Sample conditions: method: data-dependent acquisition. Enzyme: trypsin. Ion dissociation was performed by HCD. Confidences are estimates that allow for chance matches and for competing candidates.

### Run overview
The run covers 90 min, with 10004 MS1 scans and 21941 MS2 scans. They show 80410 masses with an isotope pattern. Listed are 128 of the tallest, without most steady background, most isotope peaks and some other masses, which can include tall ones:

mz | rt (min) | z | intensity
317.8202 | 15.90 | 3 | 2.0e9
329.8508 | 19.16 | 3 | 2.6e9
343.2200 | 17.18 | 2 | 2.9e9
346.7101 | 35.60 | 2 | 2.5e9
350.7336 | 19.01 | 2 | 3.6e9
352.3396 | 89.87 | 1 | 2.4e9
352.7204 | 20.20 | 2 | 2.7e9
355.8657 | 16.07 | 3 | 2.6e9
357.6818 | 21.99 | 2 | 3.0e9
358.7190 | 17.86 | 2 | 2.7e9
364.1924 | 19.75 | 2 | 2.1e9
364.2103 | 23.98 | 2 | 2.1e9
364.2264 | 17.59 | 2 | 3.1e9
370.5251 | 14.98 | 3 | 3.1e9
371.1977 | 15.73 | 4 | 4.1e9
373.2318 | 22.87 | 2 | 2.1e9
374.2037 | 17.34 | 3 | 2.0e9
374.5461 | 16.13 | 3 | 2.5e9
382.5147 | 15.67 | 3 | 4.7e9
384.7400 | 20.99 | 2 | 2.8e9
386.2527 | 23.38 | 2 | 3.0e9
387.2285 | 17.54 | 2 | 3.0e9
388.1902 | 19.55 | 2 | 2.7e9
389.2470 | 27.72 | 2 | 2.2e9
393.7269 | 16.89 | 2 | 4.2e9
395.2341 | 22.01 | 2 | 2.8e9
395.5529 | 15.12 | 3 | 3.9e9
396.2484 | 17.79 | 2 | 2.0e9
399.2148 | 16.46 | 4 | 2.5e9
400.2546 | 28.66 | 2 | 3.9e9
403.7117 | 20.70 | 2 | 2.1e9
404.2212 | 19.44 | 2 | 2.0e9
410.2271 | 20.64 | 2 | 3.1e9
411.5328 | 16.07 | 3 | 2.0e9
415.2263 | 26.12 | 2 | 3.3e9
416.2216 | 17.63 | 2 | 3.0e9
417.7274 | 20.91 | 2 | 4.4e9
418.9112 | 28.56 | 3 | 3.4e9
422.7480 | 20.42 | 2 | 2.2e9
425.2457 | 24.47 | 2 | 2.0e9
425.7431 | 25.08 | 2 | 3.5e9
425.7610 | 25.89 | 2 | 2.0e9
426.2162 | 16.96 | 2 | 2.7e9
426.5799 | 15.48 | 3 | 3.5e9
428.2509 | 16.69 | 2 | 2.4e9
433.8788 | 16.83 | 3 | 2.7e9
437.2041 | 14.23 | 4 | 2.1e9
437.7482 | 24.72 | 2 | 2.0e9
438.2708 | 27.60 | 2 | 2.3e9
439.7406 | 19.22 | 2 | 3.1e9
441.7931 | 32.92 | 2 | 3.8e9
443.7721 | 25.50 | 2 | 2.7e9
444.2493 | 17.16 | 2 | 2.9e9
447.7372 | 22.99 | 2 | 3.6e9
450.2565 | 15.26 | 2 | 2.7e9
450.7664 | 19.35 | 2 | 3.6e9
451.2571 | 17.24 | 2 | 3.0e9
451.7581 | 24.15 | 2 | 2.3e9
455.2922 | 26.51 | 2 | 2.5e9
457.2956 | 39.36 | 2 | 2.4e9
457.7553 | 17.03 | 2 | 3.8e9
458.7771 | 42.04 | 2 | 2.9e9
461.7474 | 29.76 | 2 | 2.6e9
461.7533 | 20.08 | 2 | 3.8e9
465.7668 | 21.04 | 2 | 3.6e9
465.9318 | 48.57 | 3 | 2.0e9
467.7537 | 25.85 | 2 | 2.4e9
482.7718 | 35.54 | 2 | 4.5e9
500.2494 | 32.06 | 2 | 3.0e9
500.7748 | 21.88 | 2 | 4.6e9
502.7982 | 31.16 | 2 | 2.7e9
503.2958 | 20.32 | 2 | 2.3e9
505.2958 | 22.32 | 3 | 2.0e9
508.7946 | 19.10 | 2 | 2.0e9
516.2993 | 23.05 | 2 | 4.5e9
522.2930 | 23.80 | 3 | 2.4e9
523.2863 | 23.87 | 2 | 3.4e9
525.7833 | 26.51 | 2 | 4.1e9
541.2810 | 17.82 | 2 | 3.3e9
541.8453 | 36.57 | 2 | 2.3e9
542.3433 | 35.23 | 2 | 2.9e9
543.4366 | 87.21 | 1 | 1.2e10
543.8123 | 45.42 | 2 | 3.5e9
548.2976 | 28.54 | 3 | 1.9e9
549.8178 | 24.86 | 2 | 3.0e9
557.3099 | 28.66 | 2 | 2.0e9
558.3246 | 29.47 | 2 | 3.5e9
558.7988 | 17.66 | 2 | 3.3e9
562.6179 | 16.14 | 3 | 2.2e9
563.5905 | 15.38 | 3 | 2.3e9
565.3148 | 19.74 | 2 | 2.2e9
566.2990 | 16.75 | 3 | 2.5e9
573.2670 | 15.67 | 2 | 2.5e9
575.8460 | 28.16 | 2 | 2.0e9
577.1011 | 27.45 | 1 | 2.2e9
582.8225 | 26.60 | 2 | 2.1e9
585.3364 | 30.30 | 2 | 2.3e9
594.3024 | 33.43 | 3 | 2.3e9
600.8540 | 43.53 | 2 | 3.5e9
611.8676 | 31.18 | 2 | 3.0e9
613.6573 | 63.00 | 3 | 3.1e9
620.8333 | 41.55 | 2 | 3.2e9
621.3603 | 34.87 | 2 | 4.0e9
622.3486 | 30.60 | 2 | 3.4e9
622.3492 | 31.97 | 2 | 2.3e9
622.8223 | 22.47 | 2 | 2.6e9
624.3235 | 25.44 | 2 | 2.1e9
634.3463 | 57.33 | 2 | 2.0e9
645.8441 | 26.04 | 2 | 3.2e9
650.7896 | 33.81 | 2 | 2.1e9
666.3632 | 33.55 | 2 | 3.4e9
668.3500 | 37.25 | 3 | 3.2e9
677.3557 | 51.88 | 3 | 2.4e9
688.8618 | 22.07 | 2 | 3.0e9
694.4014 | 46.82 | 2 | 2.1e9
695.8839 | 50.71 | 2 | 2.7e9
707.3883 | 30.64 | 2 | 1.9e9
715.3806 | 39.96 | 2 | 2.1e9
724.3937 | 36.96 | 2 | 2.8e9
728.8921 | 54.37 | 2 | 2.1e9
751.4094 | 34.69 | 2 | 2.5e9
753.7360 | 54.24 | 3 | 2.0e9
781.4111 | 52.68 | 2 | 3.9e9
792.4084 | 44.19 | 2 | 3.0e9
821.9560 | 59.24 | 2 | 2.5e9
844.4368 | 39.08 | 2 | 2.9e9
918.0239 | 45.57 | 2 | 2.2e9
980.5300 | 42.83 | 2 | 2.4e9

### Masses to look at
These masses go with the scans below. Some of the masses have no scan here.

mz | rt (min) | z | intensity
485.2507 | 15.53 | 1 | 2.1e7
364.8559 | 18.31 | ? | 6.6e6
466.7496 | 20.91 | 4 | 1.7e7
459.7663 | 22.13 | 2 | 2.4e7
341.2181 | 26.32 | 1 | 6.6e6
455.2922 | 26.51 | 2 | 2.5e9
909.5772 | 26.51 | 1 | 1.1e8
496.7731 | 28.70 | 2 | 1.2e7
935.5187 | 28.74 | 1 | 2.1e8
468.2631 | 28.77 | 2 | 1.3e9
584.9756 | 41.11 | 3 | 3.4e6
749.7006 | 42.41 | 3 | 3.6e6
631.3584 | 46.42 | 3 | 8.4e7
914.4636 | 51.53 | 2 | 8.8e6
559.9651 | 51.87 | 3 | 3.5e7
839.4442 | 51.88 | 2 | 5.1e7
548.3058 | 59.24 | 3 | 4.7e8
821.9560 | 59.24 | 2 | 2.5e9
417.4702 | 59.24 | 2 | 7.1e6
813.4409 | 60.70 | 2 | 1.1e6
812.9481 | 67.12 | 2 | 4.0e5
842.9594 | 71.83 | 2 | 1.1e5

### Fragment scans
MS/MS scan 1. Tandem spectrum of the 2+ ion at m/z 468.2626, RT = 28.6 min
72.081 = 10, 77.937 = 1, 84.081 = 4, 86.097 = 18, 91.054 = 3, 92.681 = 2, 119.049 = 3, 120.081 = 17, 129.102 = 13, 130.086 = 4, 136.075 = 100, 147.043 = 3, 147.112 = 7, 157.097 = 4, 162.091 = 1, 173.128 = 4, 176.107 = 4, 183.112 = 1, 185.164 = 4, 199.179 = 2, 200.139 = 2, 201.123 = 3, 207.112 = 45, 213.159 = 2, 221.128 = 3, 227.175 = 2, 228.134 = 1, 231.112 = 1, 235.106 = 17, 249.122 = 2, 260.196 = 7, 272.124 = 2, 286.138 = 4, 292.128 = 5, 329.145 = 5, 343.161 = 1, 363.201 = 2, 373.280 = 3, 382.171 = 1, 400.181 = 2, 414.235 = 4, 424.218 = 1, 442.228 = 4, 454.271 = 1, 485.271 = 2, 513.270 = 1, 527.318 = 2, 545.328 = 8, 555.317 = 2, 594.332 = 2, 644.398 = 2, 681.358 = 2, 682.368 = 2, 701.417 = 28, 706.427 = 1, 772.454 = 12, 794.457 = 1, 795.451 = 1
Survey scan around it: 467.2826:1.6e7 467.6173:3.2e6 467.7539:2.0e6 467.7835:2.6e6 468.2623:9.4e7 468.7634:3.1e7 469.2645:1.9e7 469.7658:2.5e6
Proposed sequence: YAGVGDIIK
Chance of being right: 99%
Peak assignments: 72.081 [imm(V)], 84.081 [imm(K-NH3)], 86.097 [imm(L/I)], 129.102 [y1-H2O], 130.086 [y1-NH3], 136.075 [imm(Y)], 147.112 [y1], 157.097 [int GV], 199.179 [int II-CO], 207.112 [a2], 227.175 [int II], 228.134 [int AGV], 235.106 [b2], 260.196 [y2], 272.124 [int VGD], 286.138 [int GDI], 292.128 [b3], 329.145 [int GVGD], 373.280 [y3], 527.318 [y5-H2O], 545.328 [y5], 644.398 [y6], 701.417 [y7], 772.454 [y8]

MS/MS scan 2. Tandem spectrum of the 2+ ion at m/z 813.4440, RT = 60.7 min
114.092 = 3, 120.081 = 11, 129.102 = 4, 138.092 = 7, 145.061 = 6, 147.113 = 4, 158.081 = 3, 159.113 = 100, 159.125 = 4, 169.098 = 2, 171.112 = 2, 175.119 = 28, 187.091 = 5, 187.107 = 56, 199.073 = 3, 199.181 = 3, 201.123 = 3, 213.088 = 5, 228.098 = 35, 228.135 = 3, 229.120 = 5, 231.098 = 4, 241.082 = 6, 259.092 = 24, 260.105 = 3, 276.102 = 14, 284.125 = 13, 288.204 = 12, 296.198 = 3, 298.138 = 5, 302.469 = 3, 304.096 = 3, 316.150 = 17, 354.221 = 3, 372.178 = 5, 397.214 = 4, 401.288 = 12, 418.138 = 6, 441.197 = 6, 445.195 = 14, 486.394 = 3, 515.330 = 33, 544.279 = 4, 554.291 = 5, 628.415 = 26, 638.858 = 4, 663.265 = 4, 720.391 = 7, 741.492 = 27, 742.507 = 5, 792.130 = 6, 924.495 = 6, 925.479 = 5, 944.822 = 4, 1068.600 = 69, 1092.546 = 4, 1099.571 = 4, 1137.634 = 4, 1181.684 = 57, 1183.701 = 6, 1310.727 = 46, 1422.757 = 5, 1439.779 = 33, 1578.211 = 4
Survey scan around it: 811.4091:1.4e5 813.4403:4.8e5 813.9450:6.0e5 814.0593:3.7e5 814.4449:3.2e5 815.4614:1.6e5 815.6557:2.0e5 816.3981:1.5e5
Proposed sequence: SVEELN(-17.03)TELLNLLR
Chance of being right: 70%
Peak assignments: 159.113 [a2], 169.098 [b2-H2O], 175.119 [y1], 187.107 [b2], 199.073 [int N(-17.03)T], 201.123 [int VE-CO], 213.088 [int TE-H2O], 228.135 [int LN], 229.120 [int VE], 231.098 [int TE], 241.082 [int EE-H2O], 259.092 [int EE], 288.204 [y2], 298.138 [b3-H2O], 316.150 [b3], 372.178 [int EEL], 401.288 [y3], 441.197 [int ELN(-17.03)T], 445.195 [b4], 515.330 [y4], 628.415 [y5], 720.391 [y12(2+)], 741.492 [y6], 1068.600 [y9], 1181.684 [y10], 1310.727 [y11], 1422.757 [y12-NH3], 1439.779 [y12]

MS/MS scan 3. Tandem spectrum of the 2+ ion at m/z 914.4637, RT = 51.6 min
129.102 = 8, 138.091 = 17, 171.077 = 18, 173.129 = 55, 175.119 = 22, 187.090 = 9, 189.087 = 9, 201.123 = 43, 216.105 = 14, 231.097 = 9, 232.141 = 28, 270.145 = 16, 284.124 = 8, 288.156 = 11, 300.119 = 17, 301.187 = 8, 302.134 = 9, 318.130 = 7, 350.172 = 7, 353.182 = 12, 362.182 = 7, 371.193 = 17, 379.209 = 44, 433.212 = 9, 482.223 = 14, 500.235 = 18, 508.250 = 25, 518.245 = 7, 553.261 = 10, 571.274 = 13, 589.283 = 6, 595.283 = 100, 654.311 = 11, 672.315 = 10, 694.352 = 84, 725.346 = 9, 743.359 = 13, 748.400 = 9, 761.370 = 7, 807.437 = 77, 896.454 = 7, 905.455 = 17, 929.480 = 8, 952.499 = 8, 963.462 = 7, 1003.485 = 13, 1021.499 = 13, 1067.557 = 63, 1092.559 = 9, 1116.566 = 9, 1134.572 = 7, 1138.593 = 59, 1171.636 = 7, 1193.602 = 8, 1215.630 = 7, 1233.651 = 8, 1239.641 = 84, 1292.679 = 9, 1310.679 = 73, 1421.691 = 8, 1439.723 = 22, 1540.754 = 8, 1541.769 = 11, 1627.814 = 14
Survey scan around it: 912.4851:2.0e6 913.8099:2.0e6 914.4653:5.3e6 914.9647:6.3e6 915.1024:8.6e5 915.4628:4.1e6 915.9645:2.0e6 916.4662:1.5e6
Proposed sequence: MSLSTEATAKIVSEFGR at M+1
Chance of being right: 90%
Peak assignments: 175.119 [y1], 232.141 [y2], 270.145 [int SLS-H2O], 284.124 [int TEA-H2O], 288.156 [int SLS], 300.119 [int STE-H2O], 301.187 [int TAK], 302.134 [int TEA], 318.130 [int STE], 362.182 [y3-NH3], 379.209 [y3], 508.250 [y4], 595.283 [y5], 694.352 [y6], 807.437 [y7], 905.455 [precursor-NH3(2+)], 1003.485 [b10-NH3], 1116.566 [b11-NH3], 1215.630 [b12-NH3]

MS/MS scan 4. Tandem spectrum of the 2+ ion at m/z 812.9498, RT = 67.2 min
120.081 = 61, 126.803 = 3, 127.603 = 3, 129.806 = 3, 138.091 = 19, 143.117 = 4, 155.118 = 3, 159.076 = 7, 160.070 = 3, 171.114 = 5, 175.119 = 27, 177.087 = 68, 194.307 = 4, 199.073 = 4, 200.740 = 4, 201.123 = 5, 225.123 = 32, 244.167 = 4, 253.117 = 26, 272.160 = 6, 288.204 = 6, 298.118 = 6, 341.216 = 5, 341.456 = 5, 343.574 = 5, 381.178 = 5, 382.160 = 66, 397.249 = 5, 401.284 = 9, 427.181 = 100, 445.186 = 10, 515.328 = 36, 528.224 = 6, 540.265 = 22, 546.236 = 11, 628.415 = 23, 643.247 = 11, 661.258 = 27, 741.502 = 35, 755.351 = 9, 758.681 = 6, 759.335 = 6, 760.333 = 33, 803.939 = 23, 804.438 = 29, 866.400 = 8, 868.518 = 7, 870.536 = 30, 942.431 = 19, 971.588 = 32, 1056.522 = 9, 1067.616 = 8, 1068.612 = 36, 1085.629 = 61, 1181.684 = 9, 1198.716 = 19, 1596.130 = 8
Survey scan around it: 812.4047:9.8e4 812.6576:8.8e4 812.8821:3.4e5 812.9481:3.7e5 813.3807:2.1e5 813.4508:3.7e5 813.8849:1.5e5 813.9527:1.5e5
Proposed sequence: SVE(-18.01)ELNTELLNLLR
Chance of being right: 45%
Other possibilities: SVEE(-18.01)LNTELLNLLR, probability 25%; S(-18.01)VEELNTELLNLLR, probability 20%
The peaks do not settle the modification site.
Peak assignments (first sequence): 175.119 [y1], 288.204 [y2], 341.216 [int LLN], 401.284 [y3], 427.181 [b4], 515.328 [y4], 540.265 [b5], 628.415 [y5], 741.502 [y6], 755.351 [b7], 803.939 [precursor-H2O(2+)], 804.438 [precursor-NH3(2+)], 866.400 [b8-H2O], 870.536 [y7], 971.588 [y8], 1067.616 [y9-H2O], 1068.612 [y9-NH3], 1085.629 [y9], 1181.684 [y10-NH3], 1198.716 [y10]

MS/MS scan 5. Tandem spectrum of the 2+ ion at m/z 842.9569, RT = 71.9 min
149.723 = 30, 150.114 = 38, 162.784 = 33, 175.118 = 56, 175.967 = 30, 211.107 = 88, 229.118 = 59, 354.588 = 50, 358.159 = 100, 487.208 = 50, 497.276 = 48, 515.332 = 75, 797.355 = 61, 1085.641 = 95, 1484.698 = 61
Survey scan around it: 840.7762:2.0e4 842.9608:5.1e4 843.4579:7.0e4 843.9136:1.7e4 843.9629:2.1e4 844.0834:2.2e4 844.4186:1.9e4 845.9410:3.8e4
Proposed sequence: (+42.01)-SVEELNTELLNLLR
Chance of being right: 40%
Peak assignments: 175.118 [y1], 211.107 [b2-H2O], 229.118 [b2], 358.159 [b3], 487.208 [b4], 515.332 [y4], 797.355 [b7-H2O], 1085.641 [y9]

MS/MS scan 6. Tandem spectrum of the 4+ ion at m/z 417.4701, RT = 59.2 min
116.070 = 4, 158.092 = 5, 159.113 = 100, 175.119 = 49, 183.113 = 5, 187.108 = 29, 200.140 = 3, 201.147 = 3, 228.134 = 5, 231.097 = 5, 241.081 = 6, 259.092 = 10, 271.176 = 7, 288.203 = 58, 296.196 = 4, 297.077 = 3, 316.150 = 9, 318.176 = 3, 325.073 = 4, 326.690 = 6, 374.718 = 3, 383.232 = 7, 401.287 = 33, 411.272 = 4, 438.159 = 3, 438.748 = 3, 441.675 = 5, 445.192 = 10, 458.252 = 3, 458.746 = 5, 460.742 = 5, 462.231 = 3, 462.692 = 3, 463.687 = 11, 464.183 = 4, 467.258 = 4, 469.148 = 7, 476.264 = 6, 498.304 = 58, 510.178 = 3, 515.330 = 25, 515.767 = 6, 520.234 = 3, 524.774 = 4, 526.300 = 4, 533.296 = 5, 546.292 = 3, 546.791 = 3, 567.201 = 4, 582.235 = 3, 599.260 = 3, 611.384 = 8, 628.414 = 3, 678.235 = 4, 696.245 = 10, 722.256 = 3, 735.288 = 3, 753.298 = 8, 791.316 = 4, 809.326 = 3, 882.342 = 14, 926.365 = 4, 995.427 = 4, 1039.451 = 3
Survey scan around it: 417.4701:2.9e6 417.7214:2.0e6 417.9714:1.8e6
Proposed sequence: SVEELNTELLNLLR plus an aluminium ion in place of three protons (+23.958 Da), site not determined
Chance of being right: 90%
Peak assignments: 158.092 [y1-NH3], 159.113 [a2], 175.119 [y1], 187.108 [b2], 200.140 [int LN-CO], 201.147 [y3(2+)], 228.134 [int LN], 231.097 [int EE-CO], 241.081 [int EE-H2O], 259.092 [int EE], 271.176 [y2-NH3], 288.203 [y2], 316.150 [b3], 401.287 [y3], 438.748 [y7-H2O(2+)], 445.192 [b4], 498.304 [y4-NH3], 515.330 [y4], 546.292 [y9-H2O(2+)], 546.791 [y9-H2O(2+) 13C], 611.384 [y5-NH3], 628.414 [y5], 926.365 [b8], 1039.451 [b9]

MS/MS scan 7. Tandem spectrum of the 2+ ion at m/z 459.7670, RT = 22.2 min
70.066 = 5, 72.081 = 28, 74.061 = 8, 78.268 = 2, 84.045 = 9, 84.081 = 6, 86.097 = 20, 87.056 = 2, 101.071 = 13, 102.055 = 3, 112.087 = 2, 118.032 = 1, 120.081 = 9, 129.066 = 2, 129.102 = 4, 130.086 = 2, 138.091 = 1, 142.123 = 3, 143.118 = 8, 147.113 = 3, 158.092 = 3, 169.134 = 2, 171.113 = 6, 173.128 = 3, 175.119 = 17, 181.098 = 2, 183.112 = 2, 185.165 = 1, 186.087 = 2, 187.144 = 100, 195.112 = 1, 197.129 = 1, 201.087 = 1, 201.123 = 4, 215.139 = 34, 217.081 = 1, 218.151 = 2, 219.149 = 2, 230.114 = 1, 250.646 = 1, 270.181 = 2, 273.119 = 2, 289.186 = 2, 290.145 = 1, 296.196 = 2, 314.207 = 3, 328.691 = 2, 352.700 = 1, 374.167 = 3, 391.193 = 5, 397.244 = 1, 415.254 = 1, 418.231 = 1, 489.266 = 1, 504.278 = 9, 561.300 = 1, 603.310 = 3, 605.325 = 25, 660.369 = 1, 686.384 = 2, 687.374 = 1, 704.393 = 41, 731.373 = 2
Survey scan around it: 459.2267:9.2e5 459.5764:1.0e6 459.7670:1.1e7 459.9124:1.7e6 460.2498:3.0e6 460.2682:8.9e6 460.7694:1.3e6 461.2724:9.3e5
Proposed sequence: TIVTITDR
Chance of being right: 99%
Peak assignments: 72.081 [imm(V)], 74.061 [a1], 86.097 [imm(L/I)], 112.087 [imm(R-NH3)], 158.092 [y1-NH3], 173.128 [int VT-CO], 175.119 [y1], 183.112 [int VT-H2O], 187.144 [a2], 197.129 [b2-H2O], 201.123 [int VT], 215.139 [b2], 217.081 [int TD], 273.119 [y2-NH3], 290.145 [y2], 296.196 [b3-H2O], 314.207 [b3], 352.700 [y6(2+)], 374.167 [y3-NH3], 391.193 [y3], 397.244 [b4-H2O], 415.254 [b4], 504.278 [y4], 605.325 [y5], 686.384 [y6-H2O], 704.393 [y6]

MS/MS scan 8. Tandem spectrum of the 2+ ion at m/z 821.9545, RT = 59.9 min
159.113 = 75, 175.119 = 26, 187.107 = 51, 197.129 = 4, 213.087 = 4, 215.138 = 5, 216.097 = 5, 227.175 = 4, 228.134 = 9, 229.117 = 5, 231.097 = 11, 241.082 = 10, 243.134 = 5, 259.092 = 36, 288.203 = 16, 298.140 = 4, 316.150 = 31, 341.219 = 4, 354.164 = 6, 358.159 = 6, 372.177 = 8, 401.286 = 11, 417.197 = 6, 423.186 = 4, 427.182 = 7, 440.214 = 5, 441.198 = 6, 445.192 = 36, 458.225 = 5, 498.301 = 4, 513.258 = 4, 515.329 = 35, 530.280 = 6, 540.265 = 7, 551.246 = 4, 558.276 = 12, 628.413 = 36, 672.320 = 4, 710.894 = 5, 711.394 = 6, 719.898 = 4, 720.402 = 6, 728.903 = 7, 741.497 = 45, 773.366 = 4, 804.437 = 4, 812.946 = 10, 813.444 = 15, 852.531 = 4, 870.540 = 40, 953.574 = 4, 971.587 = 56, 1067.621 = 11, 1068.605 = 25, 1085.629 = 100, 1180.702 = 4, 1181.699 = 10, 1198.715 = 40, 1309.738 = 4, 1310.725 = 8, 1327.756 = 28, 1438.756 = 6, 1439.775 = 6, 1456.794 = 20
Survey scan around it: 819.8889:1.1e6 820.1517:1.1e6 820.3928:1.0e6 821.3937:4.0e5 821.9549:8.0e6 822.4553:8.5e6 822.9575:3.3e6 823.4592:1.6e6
Relative to scan 6, the neutral mass is about 23.96 Da lighter. The peaks in common include scan 6's b2, b3, b4, y1, y2, y3, y4 and y5.
Proposed sequence: SVEELNTELLNLLR
Chance of being right: 99%
Peak assignments: 159.113 [a2], 175.119 [y1], 187.107 [b2], 213.087 [int TE-H2O], 215.138 [int EL-CO], 216.097 [int NT], 227.175 [int LL], 228.134 [int LN], 229.117 [int VE], 231.097 [int TE], 241.082 [int EE-H2O], 243.134 [int EL], 259.092 [int EE], 288.203 [y2], 298.140 [b3-H2O], 316.150 [b3], 341.219 [int LLN], 354.164 [int EEL-H2O], 358.159 [int VEE], 372.177 [int EEL], 401.286 [y3], 417.197 [a4], 427.182 [b4-H2O], 445.192 [b4], 458.225 [int ELNT], 498.301 [y4-NH3], 515.329 [y4], 530.280 [a5], 540.265 [b5-H2O], 558.276 [b5], 628.413 [y5], 672.320 [b6], 719.898 [y12-H2O(2+)], 720.402 [y12-H2O(2+) 13C], 728.903 [y12(2+)], 741.497 [y6], 773.366 [b7], 812.946 [precursor-H2O(2+)], 813.444 [precursor-NH3(2+)], 852.531 [y7-H2O], 870.540 [y7], 953.574 [y8-H2O], 971.587 [y8], 1067.621 [y9-H2O], 1068.605 [y9-NH3], 1085.629 [y9], 1180.702 [y10-H2O], 1198.715 [y10], 1309.738 [y11-H2O], 1310.725 [y11-NH3], 1327.756 [y11], 1439.775 [y12-NH3], 1456.794 [y12]

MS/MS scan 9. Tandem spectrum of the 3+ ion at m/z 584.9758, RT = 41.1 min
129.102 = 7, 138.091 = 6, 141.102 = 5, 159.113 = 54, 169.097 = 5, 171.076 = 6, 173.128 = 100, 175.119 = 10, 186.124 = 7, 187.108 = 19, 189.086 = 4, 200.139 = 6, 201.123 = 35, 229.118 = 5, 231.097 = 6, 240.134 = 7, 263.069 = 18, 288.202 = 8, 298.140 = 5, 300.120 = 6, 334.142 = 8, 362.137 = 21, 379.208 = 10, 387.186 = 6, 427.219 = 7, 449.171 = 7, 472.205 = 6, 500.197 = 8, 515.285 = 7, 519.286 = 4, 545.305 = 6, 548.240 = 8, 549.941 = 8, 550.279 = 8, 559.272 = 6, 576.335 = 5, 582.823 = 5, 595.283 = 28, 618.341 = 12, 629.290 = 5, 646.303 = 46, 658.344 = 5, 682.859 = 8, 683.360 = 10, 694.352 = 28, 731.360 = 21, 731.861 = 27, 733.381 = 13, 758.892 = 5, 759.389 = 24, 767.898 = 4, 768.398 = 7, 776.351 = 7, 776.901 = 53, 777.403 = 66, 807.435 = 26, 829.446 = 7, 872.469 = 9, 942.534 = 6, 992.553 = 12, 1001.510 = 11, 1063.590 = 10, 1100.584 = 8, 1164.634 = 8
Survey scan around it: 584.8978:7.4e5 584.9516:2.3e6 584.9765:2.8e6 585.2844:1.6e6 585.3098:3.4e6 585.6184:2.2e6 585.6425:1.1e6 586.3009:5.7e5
Proposed sequence: SLSTEATAK(+57.02)IVSEFGR
Chance of being right: 90%
Peak assignments: 159.113 [int VS-CO], 169.097 [int VS-H2O], 171.076 [int ST-H2O], 173.128 [a2], 175.119 [y1], 187.108 [int VS], 189.086 [int ST], 201.123 [b2], 231.097 [int TE], 334.142 [int EFG], 379.208 [y3], 582.823 [y10(2+)], 595.283 [y5], 618.341 [y11(2+)], 682.859 [y12(2+)], 683.360 [y12(2+) 13C], 694.352 [y6], 733.381 [y13(2+)], 767.898 [y14-H2O(2+)], 768.398 [y14-H2O(2+) 13C], 776.901 [y14(2+)], 777.403 [y14(2+) 13C], 807.435 [y7], 992.553 [y8], 1063.590 [y9], 1164.634 [y10]

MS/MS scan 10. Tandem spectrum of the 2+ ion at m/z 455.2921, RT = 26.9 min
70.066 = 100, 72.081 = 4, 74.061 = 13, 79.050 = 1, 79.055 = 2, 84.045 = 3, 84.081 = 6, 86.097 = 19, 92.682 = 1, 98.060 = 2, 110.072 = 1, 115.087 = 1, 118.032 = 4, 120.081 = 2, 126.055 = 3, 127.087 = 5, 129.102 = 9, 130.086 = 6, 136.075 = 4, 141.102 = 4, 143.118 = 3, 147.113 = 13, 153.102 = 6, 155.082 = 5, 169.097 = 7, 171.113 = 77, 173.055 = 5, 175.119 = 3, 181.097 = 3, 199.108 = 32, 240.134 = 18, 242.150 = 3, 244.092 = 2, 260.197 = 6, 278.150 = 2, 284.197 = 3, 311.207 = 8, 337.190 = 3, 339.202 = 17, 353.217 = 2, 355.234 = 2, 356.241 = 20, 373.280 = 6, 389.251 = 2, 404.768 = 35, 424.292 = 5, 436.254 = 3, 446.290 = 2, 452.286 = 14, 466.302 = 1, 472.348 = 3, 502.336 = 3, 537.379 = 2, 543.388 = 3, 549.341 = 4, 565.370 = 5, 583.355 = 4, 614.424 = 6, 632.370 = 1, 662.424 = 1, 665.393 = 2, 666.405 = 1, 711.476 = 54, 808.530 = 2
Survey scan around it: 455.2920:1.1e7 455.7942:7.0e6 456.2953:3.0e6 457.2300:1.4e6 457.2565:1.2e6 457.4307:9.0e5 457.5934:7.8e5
Proposed sequence: TPPAAVLLK
Chance of being right: 99%
Peak assignments: 70.066 [imm(P)], 72.081 [imm(V)], 74.061 [a1], 84.081 [imm(K-NH3)], 86.097 [imm(L/I)], 129.102 [y1-H2O], 130.086 [y1-NH3], 141.102 [int PA-CO], 147.113 [y1], 169.097 [int PA], 171.113 [a2], 181.097 [b2-H2O], 199.108 [b2], 240.134 [int PAA], 242.150 [int AAV], 260.197 [y2], 278.150 [b3-H2O], 284.197 [int AVL], 337.190 [int PPAA], 339.202 [int PAAV], 355.234 [int AAVL], 356.241 [y7(2+)], 373.280 [y3], 404.768 [y8(2+)], 436.254 [int PPAAV], 446.290 [precursor-H2O(2+)], 452.286 [int PAAVL], 472.348 [y4], 543.388 [y5], 549.341 [int PPAAVL], 565.370 [int PAAVLL], 614.424 [y6], 632.370 [b7-H2O], 711.476 [y7], 808.530 [y8]

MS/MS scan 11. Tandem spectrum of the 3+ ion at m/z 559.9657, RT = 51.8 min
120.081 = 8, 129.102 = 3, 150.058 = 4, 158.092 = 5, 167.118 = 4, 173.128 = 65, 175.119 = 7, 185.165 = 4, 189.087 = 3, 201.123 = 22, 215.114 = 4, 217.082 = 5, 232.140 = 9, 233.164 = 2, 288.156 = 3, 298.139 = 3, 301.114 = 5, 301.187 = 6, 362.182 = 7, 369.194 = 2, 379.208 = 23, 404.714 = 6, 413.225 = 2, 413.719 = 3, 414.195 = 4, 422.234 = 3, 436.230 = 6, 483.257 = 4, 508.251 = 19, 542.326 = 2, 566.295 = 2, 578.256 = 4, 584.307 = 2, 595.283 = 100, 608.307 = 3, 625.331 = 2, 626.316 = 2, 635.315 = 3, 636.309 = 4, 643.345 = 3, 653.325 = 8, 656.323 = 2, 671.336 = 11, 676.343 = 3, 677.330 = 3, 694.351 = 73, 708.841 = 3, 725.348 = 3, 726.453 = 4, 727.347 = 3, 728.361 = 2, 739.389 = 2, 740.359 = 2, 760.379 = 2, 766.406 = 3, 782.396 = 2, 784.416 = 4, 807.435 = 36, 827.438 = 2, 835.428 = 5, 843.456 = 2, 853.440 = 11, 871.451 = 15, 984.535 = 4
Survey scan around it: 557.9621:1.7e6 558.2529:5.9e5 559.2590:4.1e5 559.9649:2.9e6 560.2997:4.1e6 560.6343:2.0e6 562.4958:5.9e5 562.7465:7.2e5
Proposed sequence: SLSTE(-18.01)ATAKIVSEFGR
Chance of being right: 25%
Other possibilities: SLST(-18.01)EATAKIVSEFGR, probability 15%; SLSTEAT(-18.01)AKIVSEFGR, probability 15%
The peaks do not settle the modification site.
Peak assignments (first sequence): 120.081 [imm(F)], 158.092 [y1-NH3], 173.128 [a2], 175.119 [y1], 189.087 [int ST], 201.123 [b2], 215.114 [y2-NH3], 217.082 [int SE], 232.140 [y2], 288.156 [b3], 301.187 [int TAK], 362.182 [y3-NH3], 379.208 [y3], 436.230 [b9(2+)], 508.251 [y4], 578.256 [y5-NH3], 595.283 [y5], 676.343 [y6-H2O], 677.330 [y6-NH3], 694.351 [y6], 725.348 [b8-H2O], 739.389 [y14(2+)], 807.435 [y7], 843.456 [a9], 853.440 [b9-H2O], 871.451 [b9], 984.535 [b10]

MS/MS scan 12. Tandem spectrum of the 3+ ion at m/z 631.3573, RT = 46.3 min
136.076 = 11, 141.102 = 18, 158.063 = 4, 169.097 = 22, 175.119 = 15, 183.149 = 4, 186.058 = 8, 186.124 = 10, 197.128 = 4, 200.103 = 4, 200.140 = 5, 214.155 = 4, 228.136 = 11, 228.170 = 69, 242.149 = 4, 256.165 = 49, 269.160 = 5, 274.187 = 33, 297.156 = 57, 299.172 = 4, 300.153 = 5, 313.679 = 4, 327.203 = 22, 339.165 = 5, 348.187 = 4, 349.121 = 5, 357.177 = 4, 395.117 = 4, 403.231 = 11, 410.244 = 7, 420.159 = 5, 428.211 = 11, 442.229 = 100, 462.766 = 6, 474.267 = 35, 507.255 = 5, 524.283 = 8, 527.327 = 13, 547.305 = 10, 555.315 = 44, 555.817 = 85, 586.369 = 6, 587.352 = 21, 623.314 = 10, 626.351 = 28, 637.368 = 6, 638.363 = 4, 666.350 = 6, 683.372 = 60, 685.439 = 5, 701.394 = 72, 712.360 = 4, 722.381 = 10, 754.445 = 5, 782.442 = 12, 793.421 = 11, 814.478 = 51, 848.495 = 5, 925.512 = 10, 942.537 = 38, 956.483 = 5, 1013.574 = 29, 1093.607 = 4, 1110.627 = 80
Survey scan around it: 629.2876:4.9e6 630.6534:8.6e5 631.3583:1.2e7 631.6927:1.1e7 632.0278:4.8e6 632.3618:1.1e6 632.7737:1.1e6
Proposed sequence: (+57.02)-VVADIAGVPAQINIAEVR
Chance of being right: 75%
Peak assignments: 141.102 [int PA-CO], 169.097 [int PA], 175.119 [y1], 197.128 [int VP], 200.103 [int AQ], 200.140 [int IN-CO], 214.155 [int QI-CO], 228.136 [int IN], 228.170 [a2], 242.149 [int QI], 256.165 [b2], 274.187 [y2], 297.156 [int PAQ], 299.172 [int NIA], 300.153 [int ADI], 327.203 [b3], 357.177 [int DIAG], 403.231 [y3], 428.211 [int NIAE], 442.229 [b4], 462.766 [y8-H2O(2+)], 474.267 [y4], 524.283 [int PAQIN], 547.305 [y10-NH3(2+)], 555.315 [b5], 555.817 [y10(2+)], 587.352 [y5], 626.351 [b6], 637.368 [int PAQINI], 683.372 [b7], 701.394 [y6], 754.445 [a8], 782.442 [b8], 814.478 [y7], 925.512 [y8-NH3], 942.537 [y8], 1013.574 [y9], 1093.607 [y10-NH3], 1110.627 [y10]

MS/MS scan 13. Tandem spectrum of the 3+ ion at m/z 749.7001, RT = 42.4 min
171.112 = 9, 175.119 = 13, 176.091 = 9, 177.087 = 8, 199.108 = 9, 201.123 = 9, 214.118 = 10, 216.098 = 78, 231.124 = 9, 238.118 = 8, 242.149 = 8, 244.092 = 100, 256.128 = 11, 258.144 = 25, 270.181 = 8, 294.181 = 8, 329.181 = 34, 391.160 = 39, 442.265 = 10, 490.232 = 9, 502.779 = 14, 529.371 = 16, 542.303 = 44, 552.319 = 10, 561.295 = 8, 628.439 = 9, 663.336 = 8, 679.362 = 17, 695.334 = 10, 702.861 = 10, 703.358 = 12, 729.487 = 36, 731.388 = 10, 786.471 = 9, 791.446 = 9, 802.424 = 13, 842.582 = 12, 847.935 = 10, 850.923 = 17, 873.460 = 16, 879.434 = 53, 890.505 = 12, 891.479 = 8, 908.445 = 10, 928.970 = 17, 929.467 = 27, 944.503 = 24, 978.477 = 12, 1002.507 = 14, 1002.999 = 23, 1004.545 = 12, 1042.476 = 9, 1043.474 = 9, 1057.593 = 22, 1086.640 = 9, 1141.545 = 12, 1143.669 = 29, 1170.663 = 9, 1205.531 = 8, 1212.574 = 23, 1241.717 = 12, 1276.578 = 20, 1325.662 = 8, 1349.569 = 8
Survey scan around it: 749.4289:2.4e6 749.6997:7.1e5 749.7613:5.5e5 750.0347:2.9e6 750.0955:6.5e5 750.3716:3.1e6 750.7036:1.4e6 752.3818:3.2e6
Proposed sequence: (+57.02)-DAFVGPTLIAYSM(+15.99)EHPGAAAR
Chance of being right: 50%
Other possibilities: D(+57.02)AFVGPTLIAYSM(+15.99)EHPGAAAR, probability 20%
The peaks do not settle the modification site.
Peak assignments (first sequence): 171.112 [int PT-CO], 175.119 [y1], 199.108 [int PT], 214.118 [int AAA], 216.098 [a2], 238.118 [int GPT-H2O], 244.092 [b2], 256.128 [int GPT], 391.160 [b3], 490.232 [b4], 542.303 [y6], 663.336 [y13-CH4SO(2+)], 679.362 [y7], 695.334 [y13(2+)], 850.923 [y16(2+)], 879.434 [y17(2+)], 928.970 [y18(2+)], 929.467 [y18(2+) 13C], 978.477 [y10-CH4SO], 1002.507 [y19(2+)], 1042.476 [y10], 1043.474 [y10 13C], 1205.531 [y11], 1212.574 [y12-CH4SO], 1276.578 [y12], 1325.662 [y13-CH4SO]

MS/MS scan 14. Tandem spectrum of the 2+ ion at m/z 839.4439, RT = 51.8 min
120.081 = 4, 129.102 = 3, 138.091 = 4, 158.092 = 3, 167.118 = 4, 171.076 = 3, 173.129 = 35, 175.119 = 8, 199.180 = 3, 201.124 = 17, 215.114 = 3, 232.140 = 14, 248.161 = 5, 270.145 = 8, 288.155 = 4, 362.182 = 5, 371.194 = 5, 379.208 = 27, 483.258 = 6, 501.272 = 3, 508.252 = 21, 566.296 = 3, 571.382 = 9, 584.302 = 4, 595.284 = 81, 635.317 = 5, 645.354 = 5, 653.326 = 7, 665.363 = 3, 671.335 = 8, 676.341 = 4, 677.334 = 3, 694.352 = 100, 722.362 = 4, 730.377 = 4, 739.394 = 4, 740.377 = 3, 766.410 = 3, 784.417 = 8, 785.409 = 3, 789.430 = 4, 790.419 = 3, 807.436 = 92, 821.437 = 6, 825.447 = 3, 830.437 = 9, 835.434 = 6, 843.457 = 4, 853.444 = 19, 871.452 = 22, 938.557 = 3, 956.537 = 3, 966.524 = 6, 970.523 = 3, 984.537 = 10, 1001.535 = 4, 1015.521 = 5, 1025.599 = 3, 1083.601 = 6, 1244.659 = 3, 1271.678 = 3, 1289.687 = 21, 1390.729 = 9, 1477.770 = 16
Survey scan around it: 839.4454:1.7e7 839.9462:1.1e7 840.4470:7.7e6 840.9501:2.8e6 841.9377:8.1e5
Against scan 9, this peptide measures about 75.03 Da lighter. The peaks in common include scan 9's b2, y1, y3, y5, y6 and y7.
Proposed sequence: SLSTE(-18.01)ATAKIVSEFGR
Chance of being right: 50%
Other possibilities: SLSTEAT(-18.01)AKIVSEFGR, probability 35%
The peaks do not settle the modification site.
Peak assignments (first sequence): 120.081 [imm(F)], 158.092 [y1-NH3], 173.129 [a2], 175.119 [y1], 201.124 [b2], 215.114 [y2-NH3], 232.140 [y2], 270.145 [b3-H2O], 288.155 [b3], 362.182 [y3-NH3], 371.194 [b4-H2O], 379.208 [y3], 508.252 [y4], 595.284 [y5], 676.341 [y6-H2O], 694.352 [y6], 730.377 [y14-H2O(2+)], 789.430 [y7-H2O], 807.436 [y7], 830.437 [precursor-H2O(2+)], 843.457 [a9], 853.444 [b9-H2O], 871.452 [b9], 956.537 [a10], 966.524 [b10-H2O], 984.537 [b10], 1083.601 [b11], 1271.678 [y12-H2O], 1289.687 [y12], 1390.729 [y13], 1477.770 [y14]

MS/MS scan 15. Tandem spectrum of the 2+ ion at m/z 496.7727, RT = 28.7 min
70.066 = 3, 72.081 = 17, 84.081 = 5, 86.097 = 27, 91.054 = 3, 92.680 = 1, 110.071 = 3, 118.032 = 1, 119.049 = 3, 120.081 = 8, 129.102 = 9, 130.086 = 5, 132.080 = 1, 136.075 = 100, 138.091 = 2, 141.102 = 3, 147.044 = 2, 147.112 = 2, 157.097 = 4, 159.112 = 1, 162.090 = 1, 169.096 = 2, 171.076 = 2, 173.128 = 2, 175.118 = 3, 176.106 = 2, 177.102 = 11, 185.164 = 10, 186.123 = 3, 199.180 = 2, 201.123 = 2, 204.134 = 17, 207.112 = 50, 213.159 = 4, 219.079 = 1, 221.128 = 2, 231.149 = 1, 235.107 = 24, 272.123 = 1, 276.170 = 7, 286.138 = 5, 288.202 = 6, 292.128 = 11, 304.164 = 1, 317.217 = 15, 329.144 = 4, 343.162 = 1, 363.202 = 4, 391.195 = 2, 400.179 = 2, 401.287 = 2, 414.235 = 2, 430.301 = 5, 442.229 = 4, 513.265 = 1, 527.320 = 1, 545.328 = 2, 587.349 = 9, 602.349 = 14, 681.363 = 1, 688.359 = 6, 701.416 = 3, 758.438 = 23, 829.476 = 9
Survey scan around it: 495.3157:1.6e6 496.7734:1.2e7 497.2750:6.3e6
Proposed sequence: no peptide assigned

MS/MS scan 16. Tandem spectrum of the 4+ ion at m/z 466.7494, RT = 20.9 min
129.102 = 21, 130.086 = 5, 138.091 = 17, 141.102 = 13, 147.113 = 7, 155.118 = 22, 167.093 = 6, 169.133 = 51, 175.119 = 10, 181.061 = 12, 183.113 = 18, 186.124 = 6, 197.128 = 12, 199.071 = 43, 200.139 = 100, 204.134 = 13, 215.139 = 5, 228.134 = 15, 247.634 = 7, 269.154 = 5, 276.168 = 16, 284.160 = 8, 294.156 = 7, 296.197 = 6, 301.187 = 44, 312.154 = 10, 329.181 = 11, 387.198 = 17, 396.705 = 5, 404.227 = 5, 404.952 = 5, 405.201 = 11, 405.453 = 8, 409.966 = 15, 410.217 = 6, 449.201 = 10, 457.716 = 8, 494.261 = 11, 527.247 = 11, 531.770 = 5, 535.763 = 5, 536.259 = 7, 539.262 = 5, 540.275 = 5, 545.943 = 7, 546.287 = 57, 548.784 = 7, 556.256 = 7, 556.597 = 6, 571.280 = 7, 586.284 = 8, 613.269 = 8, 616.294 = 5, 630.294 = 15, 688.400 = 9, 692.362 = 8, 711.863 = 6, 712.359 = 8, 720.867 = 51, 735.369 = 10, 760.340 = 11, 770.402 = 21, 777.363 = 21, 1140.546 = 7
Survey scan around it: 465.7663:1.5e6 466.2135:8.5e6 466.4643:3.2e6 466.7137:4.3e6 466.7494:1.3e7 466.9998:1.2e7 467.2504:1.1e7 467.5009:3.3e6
Proposed sequence: NIPVGSTVH(+57.02)NVEMKPGK
Chance of being right: 30%
Other possibilities: NIPVGSTVHNVEMK(+57.02)PGK, probability 15%; NIPVGSTVHNVEM(+57.02)KPGK, probability 15%; NIPVGSTVHNVE(+57.02)MKPGK, probability 10%
The peaks do not settle the modification site.
Peak assignments (first sequence): 129.102 [y1-H2O], 130.086 [y1-NH3], 147.113 [y1], 186.124 [y2-H2O], 200.139 [a2], 204.134 [y2], 228.134 [b2], 284.160 [y3-NH3], 301.187 [y3], 409.966 [y15(4+)], 410.217 [y15(4+) 13C], 546.287 [y15(3+)], 548.784 [y9(2+)], 692.362 [y12(2+)], 711.863 [y13-H2O(2+)], 712.359 [y13-NH3(2+)], 720.867 [y13(2+)], 770.402 [y14(2+)]

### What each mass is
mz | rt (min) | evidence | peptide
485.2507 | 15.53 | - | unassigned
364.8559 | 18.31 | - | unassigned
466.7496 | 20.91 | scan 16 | NIPVGSTVH(+57.02)NVEMKPGK (only a guess)
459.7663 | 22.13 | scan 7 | TIVTITDR
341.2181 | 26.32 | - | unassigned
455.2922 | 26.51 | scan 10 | TPPAAVLLK
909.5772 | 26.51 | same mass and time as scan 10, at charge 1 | TPPAAVLLK
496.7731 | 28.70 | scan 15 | unassigned
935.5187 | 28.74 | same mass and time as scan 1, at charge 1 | YAGVGDIIK
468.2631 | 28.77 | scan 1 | YAGVGDIIK
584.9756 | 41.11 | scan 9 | SLSTEATAK(+57.02)IVSEFGR
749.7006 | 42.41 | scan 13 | (+57.02)-DAFVGPTLIAYSM(+15.99)EHPGAAAR (uncertain)
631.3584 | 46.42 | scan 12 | (+57.02)-VVADIAGVPAQINIAEVR (uncertain)
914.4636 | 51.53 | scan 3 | MSLSTEATAKIVSEFGR at M+1
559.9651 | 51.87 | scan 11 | SLSTE(-18.01)ATAKIVSEFGR (only a guess)
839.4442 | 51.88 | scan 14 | SLSTE(-18.01)ATAKIVSEFGR (site uncertain)
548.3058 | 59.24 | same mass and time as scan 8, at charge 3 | SVEELNTELLNLLR
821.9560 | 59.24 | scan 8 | SVEELNTELLNLLR
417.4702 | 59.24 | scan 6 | SVEELNTELLNLLR with an aluminium ion in place of three protons (+23.958 Da); the site is not settled
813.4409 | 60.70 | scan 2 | SVEELN(-17.03)TELLNLLR (uncertain)
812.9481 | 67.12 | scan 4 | SVE(-18.01)ELNTELLNLLR (site uncertain)
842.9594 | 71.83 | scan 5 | (+42.01)-SVEELNTELLNLLR (only a guess)